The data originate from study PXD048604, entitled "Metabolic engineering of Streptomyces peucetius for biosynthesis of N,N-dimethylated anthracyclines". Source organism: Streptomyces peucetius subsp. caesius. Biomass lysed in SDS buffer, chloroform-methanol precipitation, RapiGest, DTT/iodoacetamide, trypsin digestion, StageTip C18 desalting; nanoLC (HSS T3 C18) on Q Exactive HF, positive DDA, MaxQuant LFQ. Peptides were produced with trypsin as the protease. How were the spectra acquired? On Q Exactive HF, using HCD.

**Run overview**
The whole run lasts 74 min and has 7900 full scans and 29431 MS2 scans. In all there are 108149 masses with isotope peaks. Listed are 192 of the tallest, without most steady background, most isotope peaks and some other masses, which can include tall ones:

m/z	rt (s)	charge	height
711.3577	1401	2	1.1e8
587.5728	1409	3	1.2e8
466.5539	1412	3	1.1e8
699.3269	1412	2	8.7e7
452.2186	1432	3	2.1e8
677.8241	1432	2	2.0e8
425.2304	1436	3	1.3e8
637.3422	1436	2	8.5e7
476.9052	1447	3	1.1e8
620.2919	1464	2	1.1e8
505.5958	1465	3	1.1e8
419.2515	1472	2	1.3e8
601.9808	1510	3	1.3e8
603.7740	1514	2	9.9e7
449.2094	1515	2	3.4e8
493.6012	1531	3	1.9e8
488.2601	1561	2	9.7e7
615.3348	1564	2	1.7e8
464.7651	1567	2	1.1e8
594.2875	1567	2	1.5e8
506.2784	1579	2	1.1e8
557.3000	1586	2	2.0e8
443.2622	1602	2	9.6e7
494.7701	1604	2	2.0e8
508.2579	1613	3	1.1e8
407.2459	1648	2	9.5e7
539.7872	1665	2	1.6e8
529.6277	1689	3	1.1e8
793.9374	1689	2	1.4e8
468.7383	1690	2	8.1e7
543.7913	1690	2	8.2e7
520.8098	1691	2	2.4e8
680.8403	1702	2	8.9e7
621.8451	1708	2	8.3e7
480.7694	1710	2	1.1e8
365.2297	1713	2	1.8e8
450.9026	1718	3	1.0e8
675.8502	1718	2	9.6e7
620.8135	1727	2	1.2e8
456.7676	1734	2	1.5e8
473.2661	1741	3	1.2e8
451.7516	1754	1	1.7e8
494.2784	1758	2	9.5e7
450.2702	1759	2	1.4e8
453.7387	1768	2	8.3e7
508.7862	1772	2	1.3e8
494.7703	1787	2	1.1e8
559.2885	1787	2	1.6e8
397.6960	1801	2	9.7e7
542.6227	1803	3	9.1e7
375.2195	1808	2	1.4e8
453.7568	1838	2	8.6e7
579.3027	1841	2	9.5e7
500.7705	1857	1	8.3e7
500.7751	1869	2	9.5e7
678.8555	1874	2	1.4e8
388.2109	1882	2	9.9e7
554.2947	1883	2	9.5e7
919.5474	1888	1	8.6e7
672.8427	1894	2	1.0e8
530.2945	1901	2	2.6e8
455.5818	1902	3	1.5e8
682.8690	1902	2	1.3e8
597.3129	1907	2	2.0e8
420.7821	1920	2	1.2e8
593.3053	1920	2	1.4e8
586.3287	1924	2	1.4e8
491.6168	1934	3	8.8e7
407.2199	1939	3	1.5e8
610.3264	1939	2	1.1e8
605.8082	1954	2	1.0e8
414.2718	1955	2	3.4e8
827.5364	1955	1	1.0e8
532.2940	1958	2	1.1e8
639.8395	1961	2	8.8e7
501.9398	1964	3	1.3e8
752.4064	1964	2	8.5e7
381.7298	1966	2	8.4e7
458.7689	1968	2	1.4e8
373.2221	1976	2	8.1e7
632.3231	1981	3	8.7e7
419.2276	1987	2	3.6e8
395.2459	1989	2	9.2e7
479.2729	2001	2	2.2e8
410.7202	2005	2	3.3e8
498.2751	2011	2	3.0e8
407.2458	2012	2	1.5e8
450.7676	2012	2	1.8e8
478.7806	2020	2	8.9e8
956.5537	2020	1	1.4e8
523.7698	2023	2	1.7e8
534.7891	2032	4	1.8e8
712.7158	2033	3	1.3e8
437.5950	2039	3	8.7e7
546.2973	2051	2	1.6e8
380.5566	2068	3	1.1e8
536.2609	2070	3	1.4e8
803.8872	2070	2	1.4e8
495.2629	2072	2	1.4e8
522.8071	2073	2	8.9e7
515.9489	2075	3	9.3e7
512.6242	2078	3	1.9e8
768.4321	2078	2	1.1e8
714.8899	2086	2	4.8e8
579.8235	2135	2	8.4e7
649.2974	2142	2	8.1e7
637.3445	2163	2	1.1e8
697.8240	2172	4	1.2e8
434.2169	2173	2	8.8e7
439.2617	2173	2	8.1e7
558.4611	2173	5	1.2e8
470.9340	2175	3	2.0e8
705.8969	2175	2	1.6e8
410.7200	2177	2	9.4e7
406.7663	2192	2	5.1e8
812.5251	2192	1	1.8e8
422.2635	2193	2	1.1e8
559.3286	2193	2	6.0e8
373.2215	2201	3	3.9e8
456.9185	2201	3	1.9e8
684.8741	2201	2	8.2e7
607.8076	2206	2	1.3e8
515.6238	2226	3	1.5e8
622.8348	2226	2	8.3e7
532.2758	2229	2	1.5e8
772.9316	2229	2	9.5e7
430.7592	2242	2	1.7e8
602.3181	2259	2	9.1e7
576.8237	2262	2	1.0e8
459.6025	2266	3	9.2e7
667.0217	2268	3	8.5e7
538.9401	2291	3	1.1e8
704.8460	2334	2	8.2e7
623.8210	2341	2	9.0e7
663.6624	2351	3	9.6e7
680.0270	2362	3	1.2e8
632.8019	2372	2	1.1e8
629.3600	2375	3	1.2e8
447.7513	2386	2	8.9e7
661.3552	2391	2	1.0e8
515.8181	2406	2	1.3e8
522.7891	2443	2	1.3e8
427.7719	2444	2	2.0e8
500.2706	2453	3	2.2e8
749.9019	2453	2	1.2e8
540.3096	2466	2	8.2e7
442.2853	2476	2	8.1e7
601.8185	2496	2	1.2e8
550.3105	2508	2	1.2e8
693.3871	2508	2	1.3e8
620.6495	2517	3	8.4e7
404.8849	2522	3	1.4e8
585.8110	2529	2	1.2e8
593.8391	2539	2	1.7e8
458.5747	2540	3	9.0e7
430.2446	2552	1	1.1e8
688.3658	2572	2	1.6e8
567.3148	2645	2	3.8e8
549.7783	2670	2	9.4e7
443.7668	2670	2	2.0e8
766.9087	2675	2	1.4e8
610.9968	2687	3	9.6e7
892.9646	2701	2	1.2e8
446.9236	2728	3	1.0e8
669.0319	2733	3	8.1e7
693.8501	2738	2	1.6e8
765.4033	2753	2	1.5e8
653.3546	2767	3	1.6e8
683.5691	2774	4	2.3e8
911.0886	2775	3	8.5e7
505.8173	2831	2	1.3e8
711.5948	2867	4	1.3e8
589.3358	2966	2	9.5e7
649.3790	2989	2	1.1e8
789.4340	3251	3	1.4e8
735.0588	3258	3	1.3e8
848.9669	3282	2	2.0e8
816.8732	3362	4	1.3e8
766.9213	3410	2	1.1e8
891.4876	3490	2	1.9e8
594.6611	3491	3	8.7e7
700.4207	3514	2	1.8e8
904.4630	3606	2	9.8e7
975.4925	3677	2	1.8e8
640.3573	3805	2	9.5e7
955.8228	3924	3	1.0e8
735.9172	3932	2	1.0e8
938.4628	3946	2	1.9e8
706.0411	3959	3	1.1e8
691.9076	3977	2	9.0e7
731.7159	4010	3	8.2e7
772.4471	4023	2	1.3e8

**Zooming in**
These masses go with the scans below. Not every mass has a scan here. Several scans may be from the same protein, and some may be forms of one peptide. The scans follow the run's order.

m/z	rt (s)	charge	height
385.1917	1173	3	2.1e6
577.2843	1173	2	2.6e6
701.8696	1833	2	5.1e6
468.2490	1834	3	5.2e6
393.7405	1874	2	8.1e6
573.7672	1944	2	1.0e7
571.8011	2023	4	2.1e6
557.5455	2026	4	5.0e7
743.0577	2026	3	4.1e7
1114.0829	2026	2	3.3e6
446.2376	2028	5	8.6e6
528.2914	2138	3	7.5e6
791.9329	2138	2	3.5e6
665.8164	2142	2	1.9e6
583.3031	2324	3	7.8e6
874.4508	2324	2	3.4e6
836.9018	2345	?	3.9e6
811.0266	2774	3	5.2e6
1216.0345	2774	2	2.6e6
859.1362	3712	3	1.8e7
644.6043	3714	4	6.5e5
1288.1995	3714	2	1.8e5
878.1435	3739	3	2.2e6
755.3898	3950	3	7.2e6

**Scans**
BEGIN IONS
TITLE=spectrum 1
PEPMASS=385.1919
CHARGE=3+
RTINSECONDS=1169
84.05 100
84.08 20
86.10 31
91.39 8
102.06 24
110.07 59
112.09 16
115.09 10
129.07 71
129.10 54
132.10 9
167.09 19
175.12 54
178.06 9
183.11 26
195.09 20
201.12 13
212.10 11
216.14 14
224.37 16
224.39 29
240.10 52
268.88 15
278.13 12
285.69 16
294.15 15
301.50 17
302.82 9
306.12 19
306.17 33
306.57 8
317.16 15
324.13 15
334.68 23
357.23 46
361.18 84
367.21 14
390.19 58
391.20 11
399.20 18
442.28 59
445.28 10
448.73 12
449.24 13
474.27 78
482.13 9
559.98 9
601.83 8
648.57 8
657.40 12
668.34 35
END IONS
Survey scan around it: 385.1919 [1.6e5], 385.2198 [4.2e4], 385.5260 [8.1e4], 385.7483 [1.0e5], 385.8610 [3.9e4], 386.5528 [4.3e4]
Candidates:
1. EQVEGHLGER [high]
Fragment annotation: 175.12 y1, 361.18 y3, 474.27 y4, 306.17 y5^2+, 668.34 y6, 334.68 y6^2+, 399.20 y7^2+, 448.73 y8^2+, 390.19 y7-H2O^2+, 240.10 b2-H2O, 102.06 a1, 324.13 int EGH, 84.05 imm(E-H2O), 86.10 imm(L/I), 110.07 imm(H), 112.09 imm(R-NH3)

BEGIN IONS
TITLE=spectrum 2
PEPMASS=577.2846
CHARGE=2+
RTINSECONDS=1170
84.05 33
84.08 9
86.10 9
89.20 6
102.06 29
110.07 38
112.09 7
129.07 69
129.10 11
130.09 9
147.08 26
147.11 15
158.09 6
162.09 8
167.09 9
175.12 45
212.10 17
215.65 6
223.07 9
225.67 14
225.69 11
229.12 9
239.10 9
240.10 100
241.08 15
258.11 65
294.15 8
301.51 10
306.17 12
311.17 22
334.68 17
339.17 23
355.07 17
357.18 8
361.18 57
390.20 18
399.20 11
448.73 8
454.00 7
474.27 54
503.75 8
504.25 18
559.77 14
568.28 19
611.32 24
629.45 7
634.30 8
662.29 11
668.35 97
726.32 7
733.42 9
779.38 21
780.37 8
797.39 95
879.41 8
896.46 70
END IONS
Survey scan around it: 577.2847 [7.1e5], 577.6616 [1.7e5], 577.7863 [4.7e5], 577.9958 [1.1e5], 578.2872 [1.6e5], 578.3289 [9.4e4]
Same neutral mass as scan 1, at another charge and at about the same time. The peaks in common include that scan's y1, y3, y4, y5^2+, y6, y6^2+, y7^2+ and y8^2+.
Candidates:
1. EQVEGHLGER [high]
Fragment annotation: 175.12 y1, 361.18 y3, 474.27 y4, 611.32 y5, 306.17 y5^2+, 668.35 y6, 334.68 y6^2+, 797.39 y7, 399.20 y7^2+, 896.46 y8, 448.73 y8^2+, 258.11 b2, 357.18 b3, 158.09 y1-NH3, 779.38 y7-H2O, 780.37 y7-NH3, 390.20 y7-H2O^2+, 503.75 y9-H2O^2+, 504.25 y9-NH3^2+, 240.10 b2-H2O, 241.08 b2-NH3, 339.17 b3-H2O, 662.29 b6-H2O, 102.06 a1, 568.28 parent-H2O^2+, 229.12 int VE, 84.05 imm(E-H2O), 86.10 imm(L/I), 110.07 imm(H), 112.09 imm(R-NH3)

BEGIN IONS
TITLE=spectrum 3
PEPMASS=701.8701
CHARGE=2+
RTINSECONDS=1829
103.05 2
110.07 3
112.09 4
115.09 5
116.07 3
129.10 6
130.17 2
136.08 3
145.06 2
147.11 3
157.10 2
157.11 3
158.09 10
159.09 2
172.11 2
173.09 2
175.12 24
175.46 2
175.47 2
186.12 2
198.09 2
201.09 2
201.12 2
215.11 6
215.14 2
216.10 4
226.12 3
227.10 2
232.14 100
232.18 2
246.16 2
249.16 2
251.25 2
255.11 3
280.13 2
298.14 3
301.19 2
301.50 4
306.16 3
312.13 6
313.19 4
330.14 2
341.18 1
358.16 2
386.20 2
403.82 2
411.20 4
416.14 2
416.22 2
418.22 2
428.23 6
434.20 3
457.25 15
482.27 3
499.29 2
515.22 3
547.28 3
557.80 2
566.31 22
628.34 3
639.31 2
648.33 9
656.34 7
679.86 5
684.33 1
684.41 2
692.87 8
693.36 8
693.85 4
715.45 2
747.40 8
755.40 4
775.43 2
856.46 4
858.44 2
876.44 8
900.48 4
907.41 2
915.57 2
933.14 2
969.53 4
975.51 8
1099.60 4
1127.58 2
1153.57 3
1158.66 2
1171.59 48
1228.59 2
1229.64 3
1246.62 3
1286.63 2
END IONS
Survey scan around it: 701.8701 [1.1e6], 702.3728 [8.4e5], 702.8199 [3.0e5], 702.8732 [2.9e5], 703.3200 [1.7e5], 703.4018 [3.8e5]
Candidates:
1. VGDRVEVTLSDGR [high]
Fragment annotation: 175.12 y1, 232.14 y2, 434.20 y4, 547.28 y5, 648.33 y6, 747.40 y7, 876.44 y8, 975.51 y9, 566.31 y10^2+, 157.10 b2, 428.23 b4, 656.34 b6, 755.40 b7, 856.46 b8, 969.53 b9, 1171.59 b11, 157.11 y1-H2O, 158.09 y1-NH3, 215.11 y2-NH3, 330.14 y3-NH3, 557.80 y10-NH3^2+, 1286.63 y12-NH3, 411.20 b4-NH3, 639.31 b6-NH3, 129.10 a2, 628.34 a6, 692.87 parent-H2O^2+, 693.36 parent-NH3^2+, 201.12 int VT, 215.14 int TL, 112.09 imm(R-NH3)

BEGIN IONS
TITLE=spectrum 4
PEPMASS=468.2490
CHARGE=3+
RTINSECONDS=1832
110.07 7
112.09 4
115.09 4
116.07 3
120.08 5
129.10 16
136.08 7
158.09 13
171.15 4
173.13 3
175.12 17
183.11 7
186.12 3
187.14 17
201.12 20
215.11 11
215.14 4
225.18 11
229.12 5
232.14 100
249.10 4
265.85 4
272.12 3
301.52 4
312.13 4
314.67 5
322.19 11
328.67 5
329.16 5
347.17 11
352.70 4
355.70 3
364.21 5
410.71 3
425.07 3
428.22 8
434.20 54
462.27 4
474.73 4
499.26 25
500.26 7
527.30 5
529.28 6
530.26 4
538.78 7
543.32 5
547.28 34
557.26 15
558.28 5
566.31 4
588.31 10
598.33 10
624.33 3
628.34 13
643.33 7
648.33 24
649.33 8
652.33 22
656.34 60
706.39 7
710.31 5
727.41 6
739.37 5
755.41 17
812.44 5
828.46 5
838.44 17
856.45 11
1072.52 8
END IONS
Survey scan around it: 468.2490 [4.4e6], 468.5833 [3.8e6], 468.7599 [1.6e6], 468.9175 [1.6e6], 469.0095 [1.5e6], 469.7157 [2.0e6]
Same neutral mass as scan 3, at another charge and at about the same time. Recurring here: scan 3's b7, b8, y1, y2, y4, y5, y6 and y10^2+.
Candidates:
1. VGDRVEVTLSDGR [high]
Fragment annotation: 175.12 y1, 232.14 y2, 347.17 y3, 434.20 y4, 547.28 y5, 648.33 y6, 566.31 y10^2+, 652.33 y12^2+, 272.12 b3, 428.22 b4, 527.30 b5, 656.34 b6, 328.67 b6^2+, 755.41 b7, 856.45 b8, 158.09 y1-NH3, 215.11 y2-NH3, 329.16 y3-H2O, 529.28 y5-H2O, 643.33 y12-H2O^2+, 838.44 b8-H2O, 129.10 a2, 628.34 a6, 727.41 a7, 828.46 a8, 173.13 int VT-CO, 183.11 int VT-H2O, 187.14 int TL-CO, 201.12 int VT, 215.14 int TL, 229.12 int VE, 112.09 imm(R-NH3)

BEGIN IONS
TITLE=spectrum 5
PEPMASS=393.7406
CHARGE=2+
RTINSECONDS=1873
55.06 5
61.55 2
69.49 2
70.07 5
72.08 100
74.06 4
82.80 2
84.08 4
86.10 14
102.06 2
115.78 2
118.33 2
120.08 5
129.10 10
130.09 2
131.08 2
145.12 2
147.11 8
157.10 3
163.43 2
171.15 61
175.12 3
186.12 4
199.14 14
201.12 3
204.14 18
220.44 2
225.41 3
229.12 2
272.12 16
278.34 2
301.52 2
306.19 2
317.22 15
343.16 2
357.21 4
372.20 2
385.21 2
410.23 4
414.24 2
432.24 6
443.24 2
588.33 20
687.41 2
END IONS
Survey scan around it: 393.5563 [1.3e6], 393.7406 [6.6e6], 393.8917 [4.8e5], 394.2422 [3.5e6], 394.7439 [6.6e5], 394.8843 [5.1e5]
Candidates:
1. VVGVDLGK [high]
Fragment annotation: 147.11 y1, 204.14 y2, 317.22 y3, 432.24 y4, 588.33 y6, 687.41 y7, 199.14 b2, 129.10 y1-H2O, 130.09 y1-NH3, 186.12 y2-H2O, 414.24 y4-H2O, 171.15 a2, 157.10 int VG, 201.12 int DL-CO, 229.12 int DL, 272.12 int GVD, 385.21 int GVDL, 72.08 imm(V), 84.08 imm(K-NH3), 86.10 imm(L/I)

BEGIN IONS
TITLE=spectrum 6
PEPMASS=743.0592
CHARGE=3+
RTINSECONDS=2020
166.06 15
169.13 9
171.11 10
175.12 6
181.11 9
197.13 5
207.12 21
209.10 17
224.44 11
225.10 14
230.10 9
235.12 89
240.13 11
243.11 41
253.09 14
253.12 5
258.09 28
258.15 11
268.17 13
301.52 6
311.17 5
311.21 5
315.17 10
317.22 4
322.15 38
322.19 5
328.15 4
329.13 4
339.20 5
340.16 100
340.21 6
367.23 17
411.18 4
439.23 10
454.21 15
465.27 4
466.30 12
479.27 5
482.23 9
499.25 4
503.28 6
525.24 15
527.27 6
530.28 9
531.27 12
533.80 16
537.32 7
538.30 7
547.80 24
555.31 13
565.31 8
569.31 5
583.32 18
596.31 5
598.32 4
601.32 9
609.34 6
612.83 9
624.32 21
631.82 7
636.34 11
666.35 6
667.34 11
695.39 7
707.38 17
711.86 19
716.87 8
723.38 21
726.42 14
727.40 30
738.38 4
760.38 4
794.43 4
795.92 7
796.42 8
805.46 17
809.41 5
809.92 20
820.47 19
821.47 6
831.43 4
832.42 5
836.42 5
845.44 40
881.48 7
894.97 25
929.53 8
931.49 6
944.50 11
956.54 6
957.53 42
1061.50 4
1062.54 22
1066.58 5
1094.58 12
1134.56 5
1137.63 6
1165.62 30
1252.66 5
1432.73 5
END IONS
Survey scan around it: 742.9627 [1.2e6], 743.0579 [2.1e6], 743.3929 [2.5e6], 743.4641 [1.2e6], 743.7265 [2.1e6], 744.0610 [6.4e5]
Candidates:
1. IGSVAHAALHHAPC[Carbamidomethyl]PVAVVPHS [high]
Fragment annotation: 243.11 y2, 340.16 y3, 439.23 y4, 538.30 y5, 609.34 y6, 805.46 y8, 1062.54 y10, 796.42 y15^2+, 171.11 b2, 258.15 b3, 565.31 b6, 636.34 b7, 707.38 b8, 820.47 b9, 957.53 b10, 479.27 b10^2+, 1094.58 b11, 547.80 b11^2+, 1165.62 b12, 583.32 b12^2+, 711.86 b14^2+, 760.38 b15^2+, 809.92 b16^2+, 845.44 b17^2+, 894.97 b18^2+, 944.50 b19^2+, 225.10 y2-H2O, 322.15 y3-H2O, 240.13 b3-H2O, 339.20 b4-H2O, 836.42 b17-H2O^2+, 537.32 a6, 1066.58 a11, 1137.63 a12, 169.13 int PV-CO, 181.11 int AH-CO, 197.13 int PV, 207.12 int PH-CO, 209.10 int AH, 230.10 int PC[Carbamidomethyl]-CO, 235.12 int PH, 258.09 int PC[Carbamidomethyl], 268.17 int PVA, 315.17 int GSVA, 322.19 int ALH, 329.13 int APC[Carbamidomethyl], 367.23 int PVAV, 466.30 int PVAVV, 624.32 int PC[Carbamidomethyl]PVAV

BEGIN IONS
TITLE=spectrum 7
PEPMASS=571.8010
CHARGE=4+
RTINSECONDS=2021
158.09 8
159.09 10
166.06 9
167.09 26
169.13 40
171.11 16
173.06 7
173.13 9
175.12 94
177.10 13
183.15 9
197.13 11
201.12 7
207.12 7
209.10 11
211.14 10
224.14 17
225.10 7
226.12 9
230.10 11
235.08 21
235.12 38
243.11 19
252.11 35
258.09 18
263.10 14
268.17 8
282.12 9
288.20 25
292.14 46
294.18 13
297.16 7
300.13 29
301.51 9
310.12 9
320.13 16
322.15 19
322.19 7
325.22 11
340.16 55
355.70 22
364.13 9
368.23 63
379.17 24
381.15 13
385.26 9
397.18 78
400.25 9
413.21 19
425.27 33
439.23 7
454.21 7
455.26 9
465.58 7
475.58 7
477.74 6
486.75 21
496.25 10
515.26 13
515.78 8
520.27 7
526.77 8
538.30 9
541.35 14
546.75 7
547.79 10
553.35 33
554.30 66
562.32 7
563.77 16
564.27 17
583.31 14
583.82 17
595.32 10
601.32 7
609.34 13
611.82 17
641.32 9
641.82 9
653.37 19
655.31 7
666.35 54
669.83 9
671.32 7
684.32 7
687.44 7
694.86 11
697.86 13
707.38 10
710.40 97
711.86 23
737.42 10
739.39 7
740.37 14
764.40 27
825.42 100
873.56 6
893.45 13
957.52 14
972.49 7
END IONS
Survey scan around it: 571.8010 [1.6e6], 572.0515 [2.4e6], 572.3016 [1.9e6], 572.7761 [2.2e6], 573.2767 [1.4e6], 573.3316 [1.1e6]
Compared with scan 6, this peptide measures about 57.02 Da heavier. The peaks in common include that scan's b2, b8, b10, b11^2+, b12^2+ and b14^2+. Moved by the same mass: scan 6's y2 to 300.13, y3 to 397.18, y4 to 496.25, y5 to 595.32, y6 to 666.35.
Candidates:
1. IGSVAHAALHHAPC[Carbamidomethyl]PVAVVPH[Carbamidomethyl]S [medium]
Fragment annotation: 300.13 y2, 397.18 y3, 496.25 y4, 595.32 y5, 666.35 y6, 171.11 b2, 707.38 b8, 957.52 b10, 547.79 b11^2+, 583.31 b12^2+, 711.86 b14^2+, 282.12 y2-H2O, 379.17 y3-H2O

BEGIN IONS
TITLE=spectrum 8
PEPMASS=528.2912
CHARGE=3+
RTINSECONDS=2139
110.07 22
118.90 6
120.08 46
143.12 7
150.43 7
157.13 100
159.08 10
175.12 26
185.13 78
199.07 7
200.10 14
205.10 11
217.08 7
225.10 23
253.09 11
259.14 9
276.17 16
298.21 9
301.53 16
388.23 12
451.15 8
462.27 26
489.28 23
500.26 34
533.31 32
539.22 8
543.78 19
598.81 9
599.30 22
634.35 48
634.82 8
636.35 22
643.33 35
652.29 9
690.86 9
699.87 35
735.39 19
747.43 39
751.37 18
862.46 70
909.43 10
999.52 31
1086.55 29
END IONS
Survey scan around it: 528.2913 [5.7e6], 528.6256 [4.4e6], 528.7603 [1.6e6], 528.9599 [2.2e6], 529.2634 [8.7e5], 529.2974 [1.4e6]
Candidates:
1. LALAQSHDITASVTR [high]
Fragment annotation: 175.12 y1, 276.17 y2, 462.27 y4, 533.31 y5, 634.35 y6, 747.43 y7, 862.46 y8, 999.52 y9, 500.26 y9^2+, 1086.55 y10, 543.78 y10^2+, 643.33 y12^2+, 699.87 y13^2+, 735.39 y14^2+, 185.13 b2, 298.21 b3, 259.14 y2-NH3, 598.81 y11-H2O^2+, 599.30 y11-NH3^2+, 634.82 y12-NH3^2+, 690.86 y13-H2O^2+, 157.13 a2, 159.08 int AS, 200.10 int AQ, 225.10 int SH, 253.09 int HD, 110.07 imm(H)

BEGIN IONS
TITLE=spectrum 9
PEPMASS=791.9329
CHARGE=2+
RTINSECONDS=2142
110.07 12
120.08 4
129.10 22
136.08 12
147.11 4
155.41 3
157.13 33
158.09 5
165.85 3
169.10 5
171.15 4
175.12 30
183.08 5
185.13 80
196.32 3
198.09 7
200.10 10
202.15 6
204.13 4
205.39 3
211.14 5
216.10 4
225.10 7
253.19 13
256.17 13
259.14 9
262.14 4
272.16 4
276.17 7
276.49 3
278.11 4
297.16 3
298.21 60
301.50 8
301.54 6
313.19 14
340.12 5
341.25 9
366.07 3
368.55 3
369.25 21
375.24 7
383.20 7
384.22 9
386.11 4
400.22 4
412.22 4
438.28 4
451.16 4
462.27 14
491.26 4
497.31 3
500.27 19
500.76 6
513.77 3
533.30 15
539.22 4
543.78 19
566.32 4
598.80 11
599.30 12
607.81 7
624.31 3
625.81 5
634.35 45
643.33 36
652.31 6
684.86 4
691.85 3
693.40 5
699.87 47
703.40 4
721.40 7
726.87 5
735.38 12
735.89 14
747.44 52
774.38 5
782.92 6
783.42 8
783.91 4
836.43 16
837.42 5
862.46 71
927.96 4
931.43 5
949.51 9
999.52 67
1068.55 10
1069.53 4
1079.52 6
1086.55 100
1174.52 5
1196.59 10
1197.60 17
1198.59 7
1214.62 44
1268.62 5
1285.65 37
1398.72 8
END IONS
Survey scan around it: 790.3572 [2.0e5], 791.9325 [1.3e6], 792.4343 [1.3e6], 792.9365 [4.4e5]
Same neutral mass as scan 8, in a different charge state and at about the same time. Shared peaks include scan 8's y8, y9, y9^2+, y10, y10^2+, y12^2+, y13^2+ and y14^2+.
Candidates:
1. LALAQSHDITASVTR [high]
Fragment annotation: 175.12 y1, 276.17 y2, 375.24 y3, 462.27 y4, 533.30 y5, 634.35 y6, 747.44 y7, 862.46 y8, 999.52 y9, 500.27 y9^2+, 1086.55 y10, 543.78 y10^2+, 1214.62 y11, 607.81 y11^2+, 1285.65 y12, 643.33 y12^2+, 1398.72 y13, 699.87 y13^2+, 735.38 y14^2+, 185.13 b2, 298.21 b3, 369.25 b4, 497.31 b5, 721.40 b7, 836.43 b8, 949.51 b9, 158.09 y1-NH3, 259.14 y2-NH3, 491.26 y9-H2O^2+, 1068.55 y10-H2O, 1069.53 y10-NH3, 1196.59 y11-H2O, 598.80 y11-H2O^2+, 599.30 y11-NH3^2+, 1268.62 y12-NH3, 726.87 y14-NH3^2+, 157.13 a2, 341.25 a4, 782.92 parent-H2O^2+, 783.42 parent-NH3^2+, 198.09 int QS-H2O, 200.10 int AQ, 216.10 int QS, 225.10 int SH, 256.17 int ALA, 313.19 int LAQ, 340.12 int SHD, 384.22 int ALAQ, 400.22 int LAQS, 110.07 imm(H), 735.89 y14^2+ M+1

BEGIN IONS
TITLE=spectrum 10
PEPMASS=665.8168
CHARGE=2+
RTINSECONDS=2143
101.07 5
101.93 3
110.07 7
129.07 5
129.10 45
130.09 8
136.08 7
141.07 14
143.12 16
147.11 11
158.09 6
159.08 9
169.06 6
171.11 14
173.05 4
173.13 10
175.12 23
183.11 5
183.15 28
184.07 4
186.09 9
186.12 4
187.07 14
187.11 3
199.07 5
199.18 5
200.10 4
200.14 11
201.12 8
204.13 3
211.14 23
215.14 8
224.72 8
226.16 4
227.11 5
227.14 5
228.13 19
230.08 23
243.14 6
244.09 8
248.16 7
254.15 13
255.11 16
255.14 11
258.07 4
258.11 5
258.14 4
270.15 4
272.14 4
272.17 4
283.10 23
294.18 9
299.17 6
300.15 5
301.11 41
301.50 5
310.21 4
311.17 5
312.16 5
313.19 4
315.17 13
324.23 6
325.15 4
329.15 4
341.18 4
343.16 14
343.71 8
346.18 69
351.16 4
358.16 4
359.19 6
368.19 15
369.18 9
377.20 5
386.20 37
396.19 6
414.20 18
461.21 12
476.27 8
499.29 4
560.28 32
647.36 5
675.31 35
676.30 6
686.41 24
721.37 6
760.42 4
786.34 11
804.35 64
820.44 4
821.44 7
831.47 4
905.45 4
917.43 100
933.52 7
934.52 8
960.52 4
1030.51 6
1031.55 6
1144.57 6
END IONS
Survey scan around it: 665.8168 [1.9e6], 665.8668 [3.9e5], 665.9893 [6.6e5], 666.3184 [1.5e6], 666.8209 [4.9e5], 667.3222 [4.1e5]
Candidates:
1. ADGGIIEDVDGNR [high]
Fragment annotation: 175.12 y1, 346.18 y3, 461.21 y4, 560.28 y5, 675.31 y6, 804.35 y7, 917.43 y8, 1030.51 y9, 1144.57 y11, 187.07 b2, 244.09 b3, 301.11 b4, 414.20 b5, 158.09 y1-NH3, 272.14 y2-NH3, 786.34 y7-H2O, 169.06 b2-H2O, 283.10 b4-H2O, 396.19 b5-H2O, 159.08 a2, 386.20 a5, 143.12 int GI-CO, 171.11 int GI, 173.05 int DG, 215.14 int IE-CO, 228.13 int GGI, 230.08 int DGG, 243.14 int IE, 343.16 int DGGI, 358.16 int IED

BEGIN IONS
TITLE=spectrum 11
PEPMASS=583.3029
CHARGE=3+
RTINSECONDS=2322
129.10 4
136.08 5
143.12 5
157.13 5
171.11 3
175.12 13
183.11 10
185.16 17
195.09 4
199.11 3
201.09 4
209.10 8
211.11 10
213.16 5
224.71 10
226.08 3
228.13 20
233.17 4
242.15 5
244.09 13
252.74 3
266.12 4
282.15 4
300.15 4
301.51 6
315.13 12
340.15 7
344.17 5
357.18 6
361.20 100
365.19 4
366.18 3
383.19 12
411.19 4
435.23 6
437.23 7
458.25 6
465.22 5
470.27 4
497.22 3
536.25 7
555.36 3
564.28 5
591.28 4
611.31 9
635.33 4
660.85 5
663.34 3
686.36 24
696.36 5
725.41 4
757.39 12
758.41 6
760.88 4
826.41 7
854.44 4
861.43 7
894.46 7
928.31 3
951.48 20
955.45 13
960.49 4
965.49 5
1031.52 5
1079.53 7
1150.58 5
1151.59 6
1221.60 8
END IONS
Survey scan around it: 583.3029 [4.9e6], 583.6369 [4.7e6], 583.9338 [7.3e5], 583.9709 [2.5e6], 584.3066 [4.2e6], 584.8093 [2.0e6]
Candidates:
1. INEAVAAQGHAPIDWR [high]
Fragment annotation: 175.12 y1, 361.20 y2, 686.36 y5, 757.39 y6, 894.46 y7, 951.48 y8, 1079.53 y9, 1150.58 y10, 1221.60 y11, 611.31 y11^2+, 660.85 y12^2+, 696.36 y13^2+, 760.88 y14^2+, 228.13 b2, 357.18 b3, 854.44 b9, 344.17 y2-NH3, 211.11 b2-NH3, 340.15 b3-NH3, 411.19 b4-NH3, 143.12 int AV-CO, 171.11 int AV, 195.09 int GH, 201.09 int EA, 209.10 int HA, 226.08 int NE-H2O, 242.15 int AVA, 244.09 int NE, 266.12 int GHA, 282.15 int EAV-H2O, 300.15 int EAV, 315.13 int NEA, 1151.59 y10 M+1

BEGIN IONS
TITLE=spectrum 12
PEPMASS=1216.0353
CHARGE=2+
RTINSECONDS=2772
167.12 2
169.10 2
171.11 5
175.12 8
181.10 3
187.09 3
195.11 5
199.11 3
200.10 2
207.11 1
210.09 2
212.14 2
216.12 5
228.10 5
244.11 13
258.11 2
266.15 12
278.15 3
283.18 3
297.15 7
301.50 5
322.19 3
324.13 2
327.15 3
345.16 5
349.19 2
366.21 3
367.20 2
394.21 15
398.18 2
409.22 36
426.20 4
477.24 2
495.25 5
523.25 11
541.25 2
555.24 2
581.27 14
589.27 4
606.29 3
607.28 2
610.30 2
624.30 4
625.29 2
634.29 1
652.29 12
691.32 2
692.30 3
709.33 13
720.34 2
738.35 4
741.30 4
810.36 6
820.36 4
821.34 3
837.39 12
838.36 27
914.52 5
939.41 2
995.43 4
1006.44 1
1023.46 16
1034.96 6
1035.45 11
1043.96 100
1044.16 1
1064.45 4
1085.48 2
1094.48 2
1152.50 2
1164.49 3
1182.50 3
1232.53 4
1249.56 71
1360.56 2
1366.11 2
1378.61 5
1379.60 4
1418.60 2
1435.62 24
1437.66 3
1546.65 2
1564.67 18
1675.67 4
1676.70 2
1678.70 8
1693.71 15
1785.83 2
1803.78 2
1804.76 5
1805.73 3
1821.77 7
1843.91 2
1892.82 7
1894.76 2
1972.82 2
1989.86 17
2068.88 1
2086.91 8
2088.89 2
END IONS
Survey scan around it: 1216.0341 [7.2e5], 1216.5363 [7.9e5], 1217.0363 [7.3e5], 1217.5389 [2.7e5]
Candidates:
1. GWTPPAQEEGEPEWQQGDSFR [high]
Fragment annotation: 175.12 y1, 322.19 y2, 409.22 y3, 581.27 y5, 709.33 y6, 837.39 y7, 1023.46 y8, 1152.50 y9, 1249.56 y10, 625.29 y10^2+, 1378.61 y11, 1435.62 y12, 1564.67 y13, 1693.71 y14, 1821.77 y15, 1892.82 y16, 1989.86 y17, 995.43 y17^2+, 2086.91 y18, 1043.96 y18^2+, 1094.48 y19^2+, 244.11 b2, 345.16 b3, 610.30 b6, 738.35 b7, 1182.50 b11, 691.32 y6-H2O, 692.30 y6-NH3, 820.36 y7-NH3, 1006.44 y8-NH3, 1232.53 y10-NH3, 1418.60 y12-NH3, 1546.65 y13-H2O, 1676.70 y14-NH3, 838.36 y14-H2O^2+, 1804.76 y15-NH3, 1972.82 y17-NH3, 2068.88 y18-H2O, 1034.96 y18-H2O^2+, 1085.48 y19-H2O^2+, 327.15 b3-H2O, 720.34 b7-H2O, 1035.45 b10-H2O, 1164.49 b11-H2O, 216.12 a2, 167.12 int PP-CO, 169.10 int PA, 171.11 int TP-CO, 181.10 int TP-H2O, 195.11 int PP, 199.11 int TP, 200.10 int AQ, 258.11 int QE, 266.15 int PPA, 297.15 int PAQ, 394.21 int PPAQ, 426.20 int PAQE, 523.25 int PPAQE, 555.24 int PAQEE, 652.29 int PPAQEE

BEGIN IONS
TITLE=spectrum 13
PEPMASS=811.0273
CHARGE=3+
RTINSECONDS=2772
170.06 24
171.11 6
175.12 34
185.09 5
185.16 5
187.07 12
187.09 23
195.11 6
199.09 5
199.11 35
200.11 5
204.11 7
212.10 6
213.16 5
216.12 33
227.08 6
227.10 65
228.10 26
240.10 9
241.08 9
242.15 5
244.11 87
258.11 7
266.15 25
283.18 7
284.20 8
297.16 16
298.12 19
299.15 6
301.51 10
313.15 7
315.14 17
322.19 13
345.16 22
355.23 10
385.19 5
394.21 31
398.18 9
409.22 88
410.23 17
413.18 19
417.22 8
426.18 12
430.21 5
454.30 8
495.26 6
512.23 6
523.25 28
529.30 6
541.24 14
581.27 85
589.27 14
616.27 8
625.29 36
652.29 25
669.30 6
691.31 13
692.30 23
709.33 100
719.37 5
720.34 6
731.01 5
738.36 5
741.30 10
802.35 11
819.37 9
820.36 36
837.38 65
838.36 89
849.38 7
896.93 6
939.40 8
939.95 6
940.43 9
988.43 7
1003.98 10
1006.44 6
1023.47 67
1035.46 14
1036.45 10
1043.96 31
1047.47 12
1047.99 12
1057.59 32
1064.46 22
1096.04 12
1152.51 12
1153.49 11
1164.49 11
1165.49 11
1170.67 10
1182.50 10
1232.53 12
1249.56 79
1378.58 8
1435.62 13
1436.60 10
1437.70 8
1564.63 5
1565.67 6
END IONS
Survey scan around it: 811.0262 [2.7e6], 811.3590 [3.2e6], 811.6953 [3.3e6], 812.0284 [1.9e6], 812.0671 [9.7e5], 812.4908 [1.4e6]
The same neutral mass as scan 12, in a different charge state and at about the same time. Recurring here: scan 12's y6, y7, y8, y9, y10, y10^2+, y12 and y18^2+.
Candidates:
1. GWTPPAQEEGEPEWQQGDSFR [high]
Fragment annotation: 175.12 y1, 322.19 y2, 409.22 y3, 581.27 y5, 709.33 y6, 837.38 y7, 1023.47 y8, 512.23 y8^2+, 1152.51 y9, 1249.56 y10, 625.29 y10^2+, 1435.62 y12, 1043.96 y18^2+, 244.11 b2, 345.16 b3, 738.36 b7, 1182.50 b11, 691.31 y6-H2O, 692.30 y6-NH3, 819.37 y7-H2O, 820.36 y7-NH3, 1006.44 y8-NH3, 1232.53 y10-NH3, 616.27 y10-H2O^2+, 720.34 b7-H2O, 1035.46 b10-H2O, 1036.45 b10-NH3, 1164.49 b11-H2O, 1165.49 b11-NH3, 216.12 a2, 171.11 int TP-CO, 187.07 int EG, 195.11 int PP, 199.11 int TP, 227.10 int EP, 240.10 int QE-H2O, 258.11 int QE, 266.15 int PPA, 297.16 int PAQ, 315.14 int WQ, 385.19 int WTP, 394.21 int PPAQ, 413.18 int PEW, 523.25 int PPAQE, 541.24 int PEWQ, 652.29 int PPAQEE, 669.30 int PEWQQ, 200.11 int TP M+1

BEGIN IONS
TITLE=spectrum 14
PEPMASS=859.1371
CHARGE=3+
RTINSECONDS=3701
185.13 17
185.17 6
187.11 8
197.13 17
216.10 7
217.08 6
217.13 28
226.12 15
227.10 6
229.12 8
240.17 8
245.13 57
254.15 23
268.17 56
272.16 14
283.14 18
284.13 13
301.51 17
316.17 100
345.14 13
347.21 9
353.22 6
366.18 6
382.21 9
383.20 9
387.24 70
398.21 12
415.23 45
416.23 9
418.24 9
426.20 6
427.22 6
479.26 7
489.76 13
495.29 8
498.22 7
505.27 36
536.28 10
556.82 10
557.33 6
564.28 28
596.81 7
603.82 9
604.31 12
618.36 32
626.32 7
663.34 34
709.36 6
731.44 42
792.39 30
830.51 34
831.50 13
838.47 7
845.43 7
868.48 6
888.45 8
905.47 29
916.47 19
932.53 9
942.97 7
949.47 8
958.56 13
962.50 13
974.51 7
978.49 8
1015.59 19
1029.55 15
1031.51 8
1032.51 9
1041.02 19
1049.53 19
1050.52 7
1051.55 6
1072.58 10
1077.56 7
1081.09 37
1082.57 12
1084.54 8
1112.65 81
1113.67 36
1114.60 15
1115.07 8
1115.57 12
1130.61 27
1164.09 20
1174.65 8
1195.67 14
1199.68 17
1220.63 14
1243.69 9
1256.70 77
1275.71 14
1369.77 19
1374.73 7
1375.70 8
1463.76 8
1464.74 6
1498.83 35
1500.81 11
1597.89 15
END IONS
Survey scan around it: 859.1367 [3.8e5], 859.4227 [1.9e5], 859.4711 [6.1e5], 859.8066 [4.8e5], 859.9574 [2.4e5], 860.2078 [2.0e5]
Candidates:
1. FPAVPVTEHVEIGSPGQVLLSAATR [high]
Fragment annotation: 347.21 y3, 418.24 y4, 505.27 y5, 618.36 y6, 731.44 y7, 830.51 y8, 958.56 y9, 1015.59 y10, 1112.65 y11, 556.82 y11^2+, 1199.68 y12, 1256.70 y13, 1369.77 y14, 1498.83 y15, 1597.89 y16, 1081.09 y21^2+, 1130.61 y22^2+, 245.13 b2, 316.17 b3, 415.23 b4, 489.76 b9^2+, 1077.56 b10, 603.82 b11^2+, 1463.76 b14, 974.51 y19-NH3^2+, 1072.58 y21-NH3^2+, 217.13 a2, 387.24 a4, 197.13 int VP, 229.12 int VE, 254.15 int LSA-H2O, 268.17 int PAV, 272.16 int LSA, 283.14 int PGQ, 366.18 int EHV, 382.21 int PGQV, 427.22 int PVTE, 479.26 int HVEI, 495.29 int PGQVL, 564.28 int PVTEH, 663.34 int PVTEHV, 604.31 b11^2+ M+1
Likely interfering peptide: SEQMLTLAEVEEIAR (2+, m/z 859.94): 217.08 b2, 345.14 b3, 845.43 y7, 916.47 y8, 1029.55 y9, 1243.69 y11, 1374.73 y12

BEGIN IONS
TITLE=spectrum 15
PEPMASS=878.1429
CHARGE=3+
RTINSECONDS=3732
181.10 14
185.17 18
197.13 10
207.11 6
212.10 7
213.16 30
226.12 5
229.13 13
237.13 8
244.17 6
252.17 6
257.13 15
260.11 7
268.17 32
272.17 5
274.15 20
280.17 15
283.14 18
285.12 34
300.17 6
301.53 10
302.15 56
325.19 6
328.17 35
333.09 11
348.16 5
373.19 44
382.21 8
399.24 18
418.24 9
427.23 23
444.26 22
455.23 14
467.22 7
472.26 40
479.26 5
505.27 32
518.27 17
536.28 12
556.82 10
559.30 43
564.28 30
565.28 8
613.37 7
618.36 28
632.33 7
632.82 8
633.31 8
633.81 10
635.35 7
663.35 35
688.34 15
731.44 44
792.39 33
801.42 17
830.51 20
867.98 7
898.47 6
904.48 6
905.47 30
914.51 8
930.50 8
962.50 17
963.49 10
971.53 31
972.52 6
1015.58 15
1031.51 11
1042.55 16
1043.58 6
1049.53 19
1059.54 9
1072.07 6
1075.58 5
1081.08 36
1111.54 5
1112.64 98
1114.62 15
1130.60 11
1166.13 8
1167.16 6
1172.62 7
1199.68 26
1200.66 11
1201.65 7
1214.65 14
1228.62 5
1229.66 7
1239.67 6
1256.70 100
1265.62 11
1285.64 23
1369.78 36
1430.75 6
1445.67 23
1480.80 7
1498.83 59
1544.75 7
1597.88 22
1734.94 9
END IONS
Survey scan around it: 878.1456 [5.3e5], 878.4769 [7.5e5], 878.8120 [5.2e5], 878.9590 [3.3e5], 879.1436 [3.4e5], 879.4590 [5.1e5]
Compared with scan 14, this peptide measures about 57.02 Da heavier. Shared peaks include scan 14's y11^2+, y12, y13, y14, y15, y16, y21^2+ and y22^2+. Moved by the same mass, divided by the ion's charge: that scan's b2 to 302.15, b3 to 373.19, b4 to 472.26, b9^2+ to 518.27, b11^2+ to 632.33.
Candidates:
1. [Carbamidomethyl]-FPAVPVTEHVEIGSPGQVLLSAATR [fairly high]
Fragment annotation: 418.24 y4, 505.27 y5, 618.36 y6, 731.44 y7, 830.51 y8, 1015.58 y10, 1112.64 y11, 556.82 y11^2+, 1199.68 y12, 1256.70 y13, 1369.78 y14, 1498.83 y15, 1597.88 y16, 1734.94 y17, 867.98 y17^2+, 1081.08 y21^2+, 1130.60 y22^2+, 1166.13 y23^2+, 1214.65 y24^2+, 302.15 b2, 373.19 b3, 472.26 b4, 898.47 b8, 518.27 b9^2+, 632.33 b11^2+, 1229.66 b24^2+, 1239.67 y13-NH3, 1480.80 y15-H2O, 1072.07 y21-H2O^2+, 274.15 a2, 444.26 a4, 185.17 int VL-CO, 197.13 int VP, 213.16 int VL, 237.13 int HV, 268.17 int PAV, 283.14 int PGQ, 382.21 int PGQV, 467.22 int VTEH, 479.26 int HVEI, 564.28 int PVTEH, 663.35 int PVTEHV, 632.82 b11^2+ M+1

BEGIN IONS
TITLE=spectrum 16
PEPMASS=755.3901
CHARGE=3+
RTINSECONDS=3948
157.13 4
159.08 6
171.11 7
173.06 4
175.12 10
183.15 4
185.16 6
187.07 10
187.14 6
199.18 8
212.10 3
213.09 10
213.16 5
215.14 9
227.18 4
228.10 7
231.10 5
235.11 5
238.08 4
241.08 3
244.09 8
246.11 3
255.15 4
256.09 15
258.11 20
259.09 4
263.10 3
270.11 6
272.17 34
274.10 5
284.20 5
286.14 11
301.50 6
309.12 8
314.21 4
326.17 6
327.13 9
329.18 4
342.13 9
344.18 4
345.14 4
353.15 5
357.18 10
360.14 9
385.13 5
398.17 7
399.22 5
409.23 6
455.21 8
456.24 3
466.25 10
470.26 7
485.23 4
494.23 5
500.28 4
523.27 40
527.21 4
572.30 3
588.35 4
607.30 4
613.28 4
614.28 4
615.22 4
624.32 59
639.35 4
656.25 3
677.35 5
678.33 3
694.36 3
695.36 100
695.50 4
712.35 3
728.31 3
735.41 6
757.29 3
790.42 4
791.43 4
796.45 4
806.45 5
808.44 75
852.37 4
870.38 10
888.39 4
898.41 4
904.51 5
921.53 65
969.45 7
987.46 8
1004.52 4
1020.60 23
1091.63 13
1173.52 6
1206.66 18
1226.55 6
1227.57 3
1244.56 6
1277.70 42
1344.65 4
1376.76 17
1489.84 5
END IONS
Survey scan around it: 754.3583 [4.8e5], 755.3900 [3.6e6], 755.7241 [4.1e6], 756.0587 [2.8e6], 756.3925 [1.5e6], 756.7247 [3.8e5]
Candidates:
1. AADGTEETLVADAVLIATGGHPR [medium]
2. AADGTEETIVADAVLIATGGHPR [very low]
Mass alone cannot separate the I and L versions.
Fragment annotation, taking the likeliest candidate: 175.12 y1, 272.17 y2, 409.23 y3, 466.25 y4, 523.27 y5, 624.32 y6, 695.36 y7, 808.44 y8, 921.53 y9, 1020.60 y10, 1091.63 y11, 1206.66 y12, 1277.70 y13, 639.35 y13^2+, 1376.76 y14, 1489.84 y15, 258.11 b3, 888.39 b9, 987.46 b10, 1173.52 b12, 1244.56 b13, 255.15 y2-NH3, 677.35 y7-H2O, 678.33 y7-NH3, 790.42 y8-H2O, 398.17 b5-H2O, 527.21 b6-H2O, 656.25 b7-H2O, 757.29 b8-H2O, 870.38 b9-H2O, 969.45 b10-H2O, 1226.55 b13-H2O, 159.08 int GT, 171.11 int VA, 173.06 int DG, 185.16 int LV-CO, 187.07 int AD, 187.14 int TL-CO, 199.18 int LI-CO, 213.09 int TE-H2O, 213.16 int LV, 215.14 int TL, 227.18 int LI, 231.10 int TE, 241.08 int EE-H2O, 244.09 int ADG, 256.09 int DGT-H2O, 259.09 int EE, 274.10 int DGT, 284.20 int LVA, 286.14 int VAD, 314.21 int TLV, 326.17 int ETL-H2O, 342.13 int TEE-H2O, 344.18 int ETL, 345.14 int ADGT, 357.18 int VADA, 360.14 int TEE, 399.22 int LVAD, 791.43 y8-H2O M+1

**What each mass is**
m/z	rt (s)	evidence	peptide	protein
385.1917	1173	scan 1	EQVEGHLGER	-
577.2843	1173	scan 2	EQVEGHLGER	-
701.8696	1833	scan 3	VGDRVEVTLSDGR	NAD(P)H-quinone dehydrogenase (A0ABY6IAM4)
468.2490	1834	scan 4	VGDRVEVTLSDGR	NAD(P)H-quinone dehydrogenase (A0ABY6IAM4)
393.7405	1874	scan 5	VVGVDLGK	NAD(P)H-quinone dehydrogenase (A0ABY6IAM4)
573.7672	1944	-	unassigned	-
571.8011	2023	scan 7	IGSVAHAALHHAPC[Carbamidomethyl]PVAVVPH[Carbamidomethyl]S (uncertain)	-
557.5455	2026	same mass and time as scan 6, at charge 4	IGSVAHAALHHAPC[Carbamidomethyl]PVAVVPHS	-
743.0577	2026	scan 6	IGSVAHAALHHAPC[Carbamidomethyl]PVAVVPHS	-
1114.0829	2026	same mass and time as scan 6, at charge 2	IGSVAHAALHHAPC[Carbamidomethyl]PVAVVPHS	-
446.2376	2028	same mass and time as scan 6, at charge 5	IGSVAHAALHHAPC[Carbamidomethyl]PVAVVPHS	-
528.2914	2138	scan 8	LALAQSHDITASVTR	NAD(P)H-quinone dehydrogenase (A0ABY6IAM4)
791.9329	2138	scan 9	LALAQSHDITASVTR	NAD(P)H-quinone dehydrogenase (A0ABY6IAM4)
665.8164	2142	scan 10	ADGGIIEDVDGNR	-
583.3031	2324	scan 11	INEAVAAQGHAPIDWR	-
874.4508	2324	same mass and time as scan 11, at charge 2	INEAVAAQGHAPIDWR	-
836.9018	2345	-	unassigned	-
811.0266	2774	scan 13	GWTPPAQEEGEPEWQQGDSFR	-
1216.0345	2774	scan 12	GWTPPAQEEGEPEWQQGDSFR	-
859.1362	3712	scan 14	FPAVPVTEHVEIGSPGQVLLSAATR	-
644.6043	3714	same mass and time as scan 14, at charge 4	FPAVPVTEHVEIGSPGQVLLSAATR	-
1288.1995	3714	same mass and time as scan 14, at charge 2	FPAVPVTEHVEIGSPGQVLLSAATR	-
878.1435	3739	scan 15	[Carbamidomethyl]-FPAVPVTEHVEIGSPGQVLLSAATR	-
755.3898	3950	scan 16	AADGTEETLVADAVLIATGGHPR (I or L uncertain)	NAD(P)H-quinone dehydrogenase (A0ABY6IAM4)

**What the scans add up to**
- Scans 3, 4, 5, 8, 9 and 16: 4 peptides of NAD(P)H-quinone dehydrogenase (OGH68_23020, A0ABY6IAM4). These scans cover residues 84-91, 99-113, 141-163 and 258-270 of its 479 residues.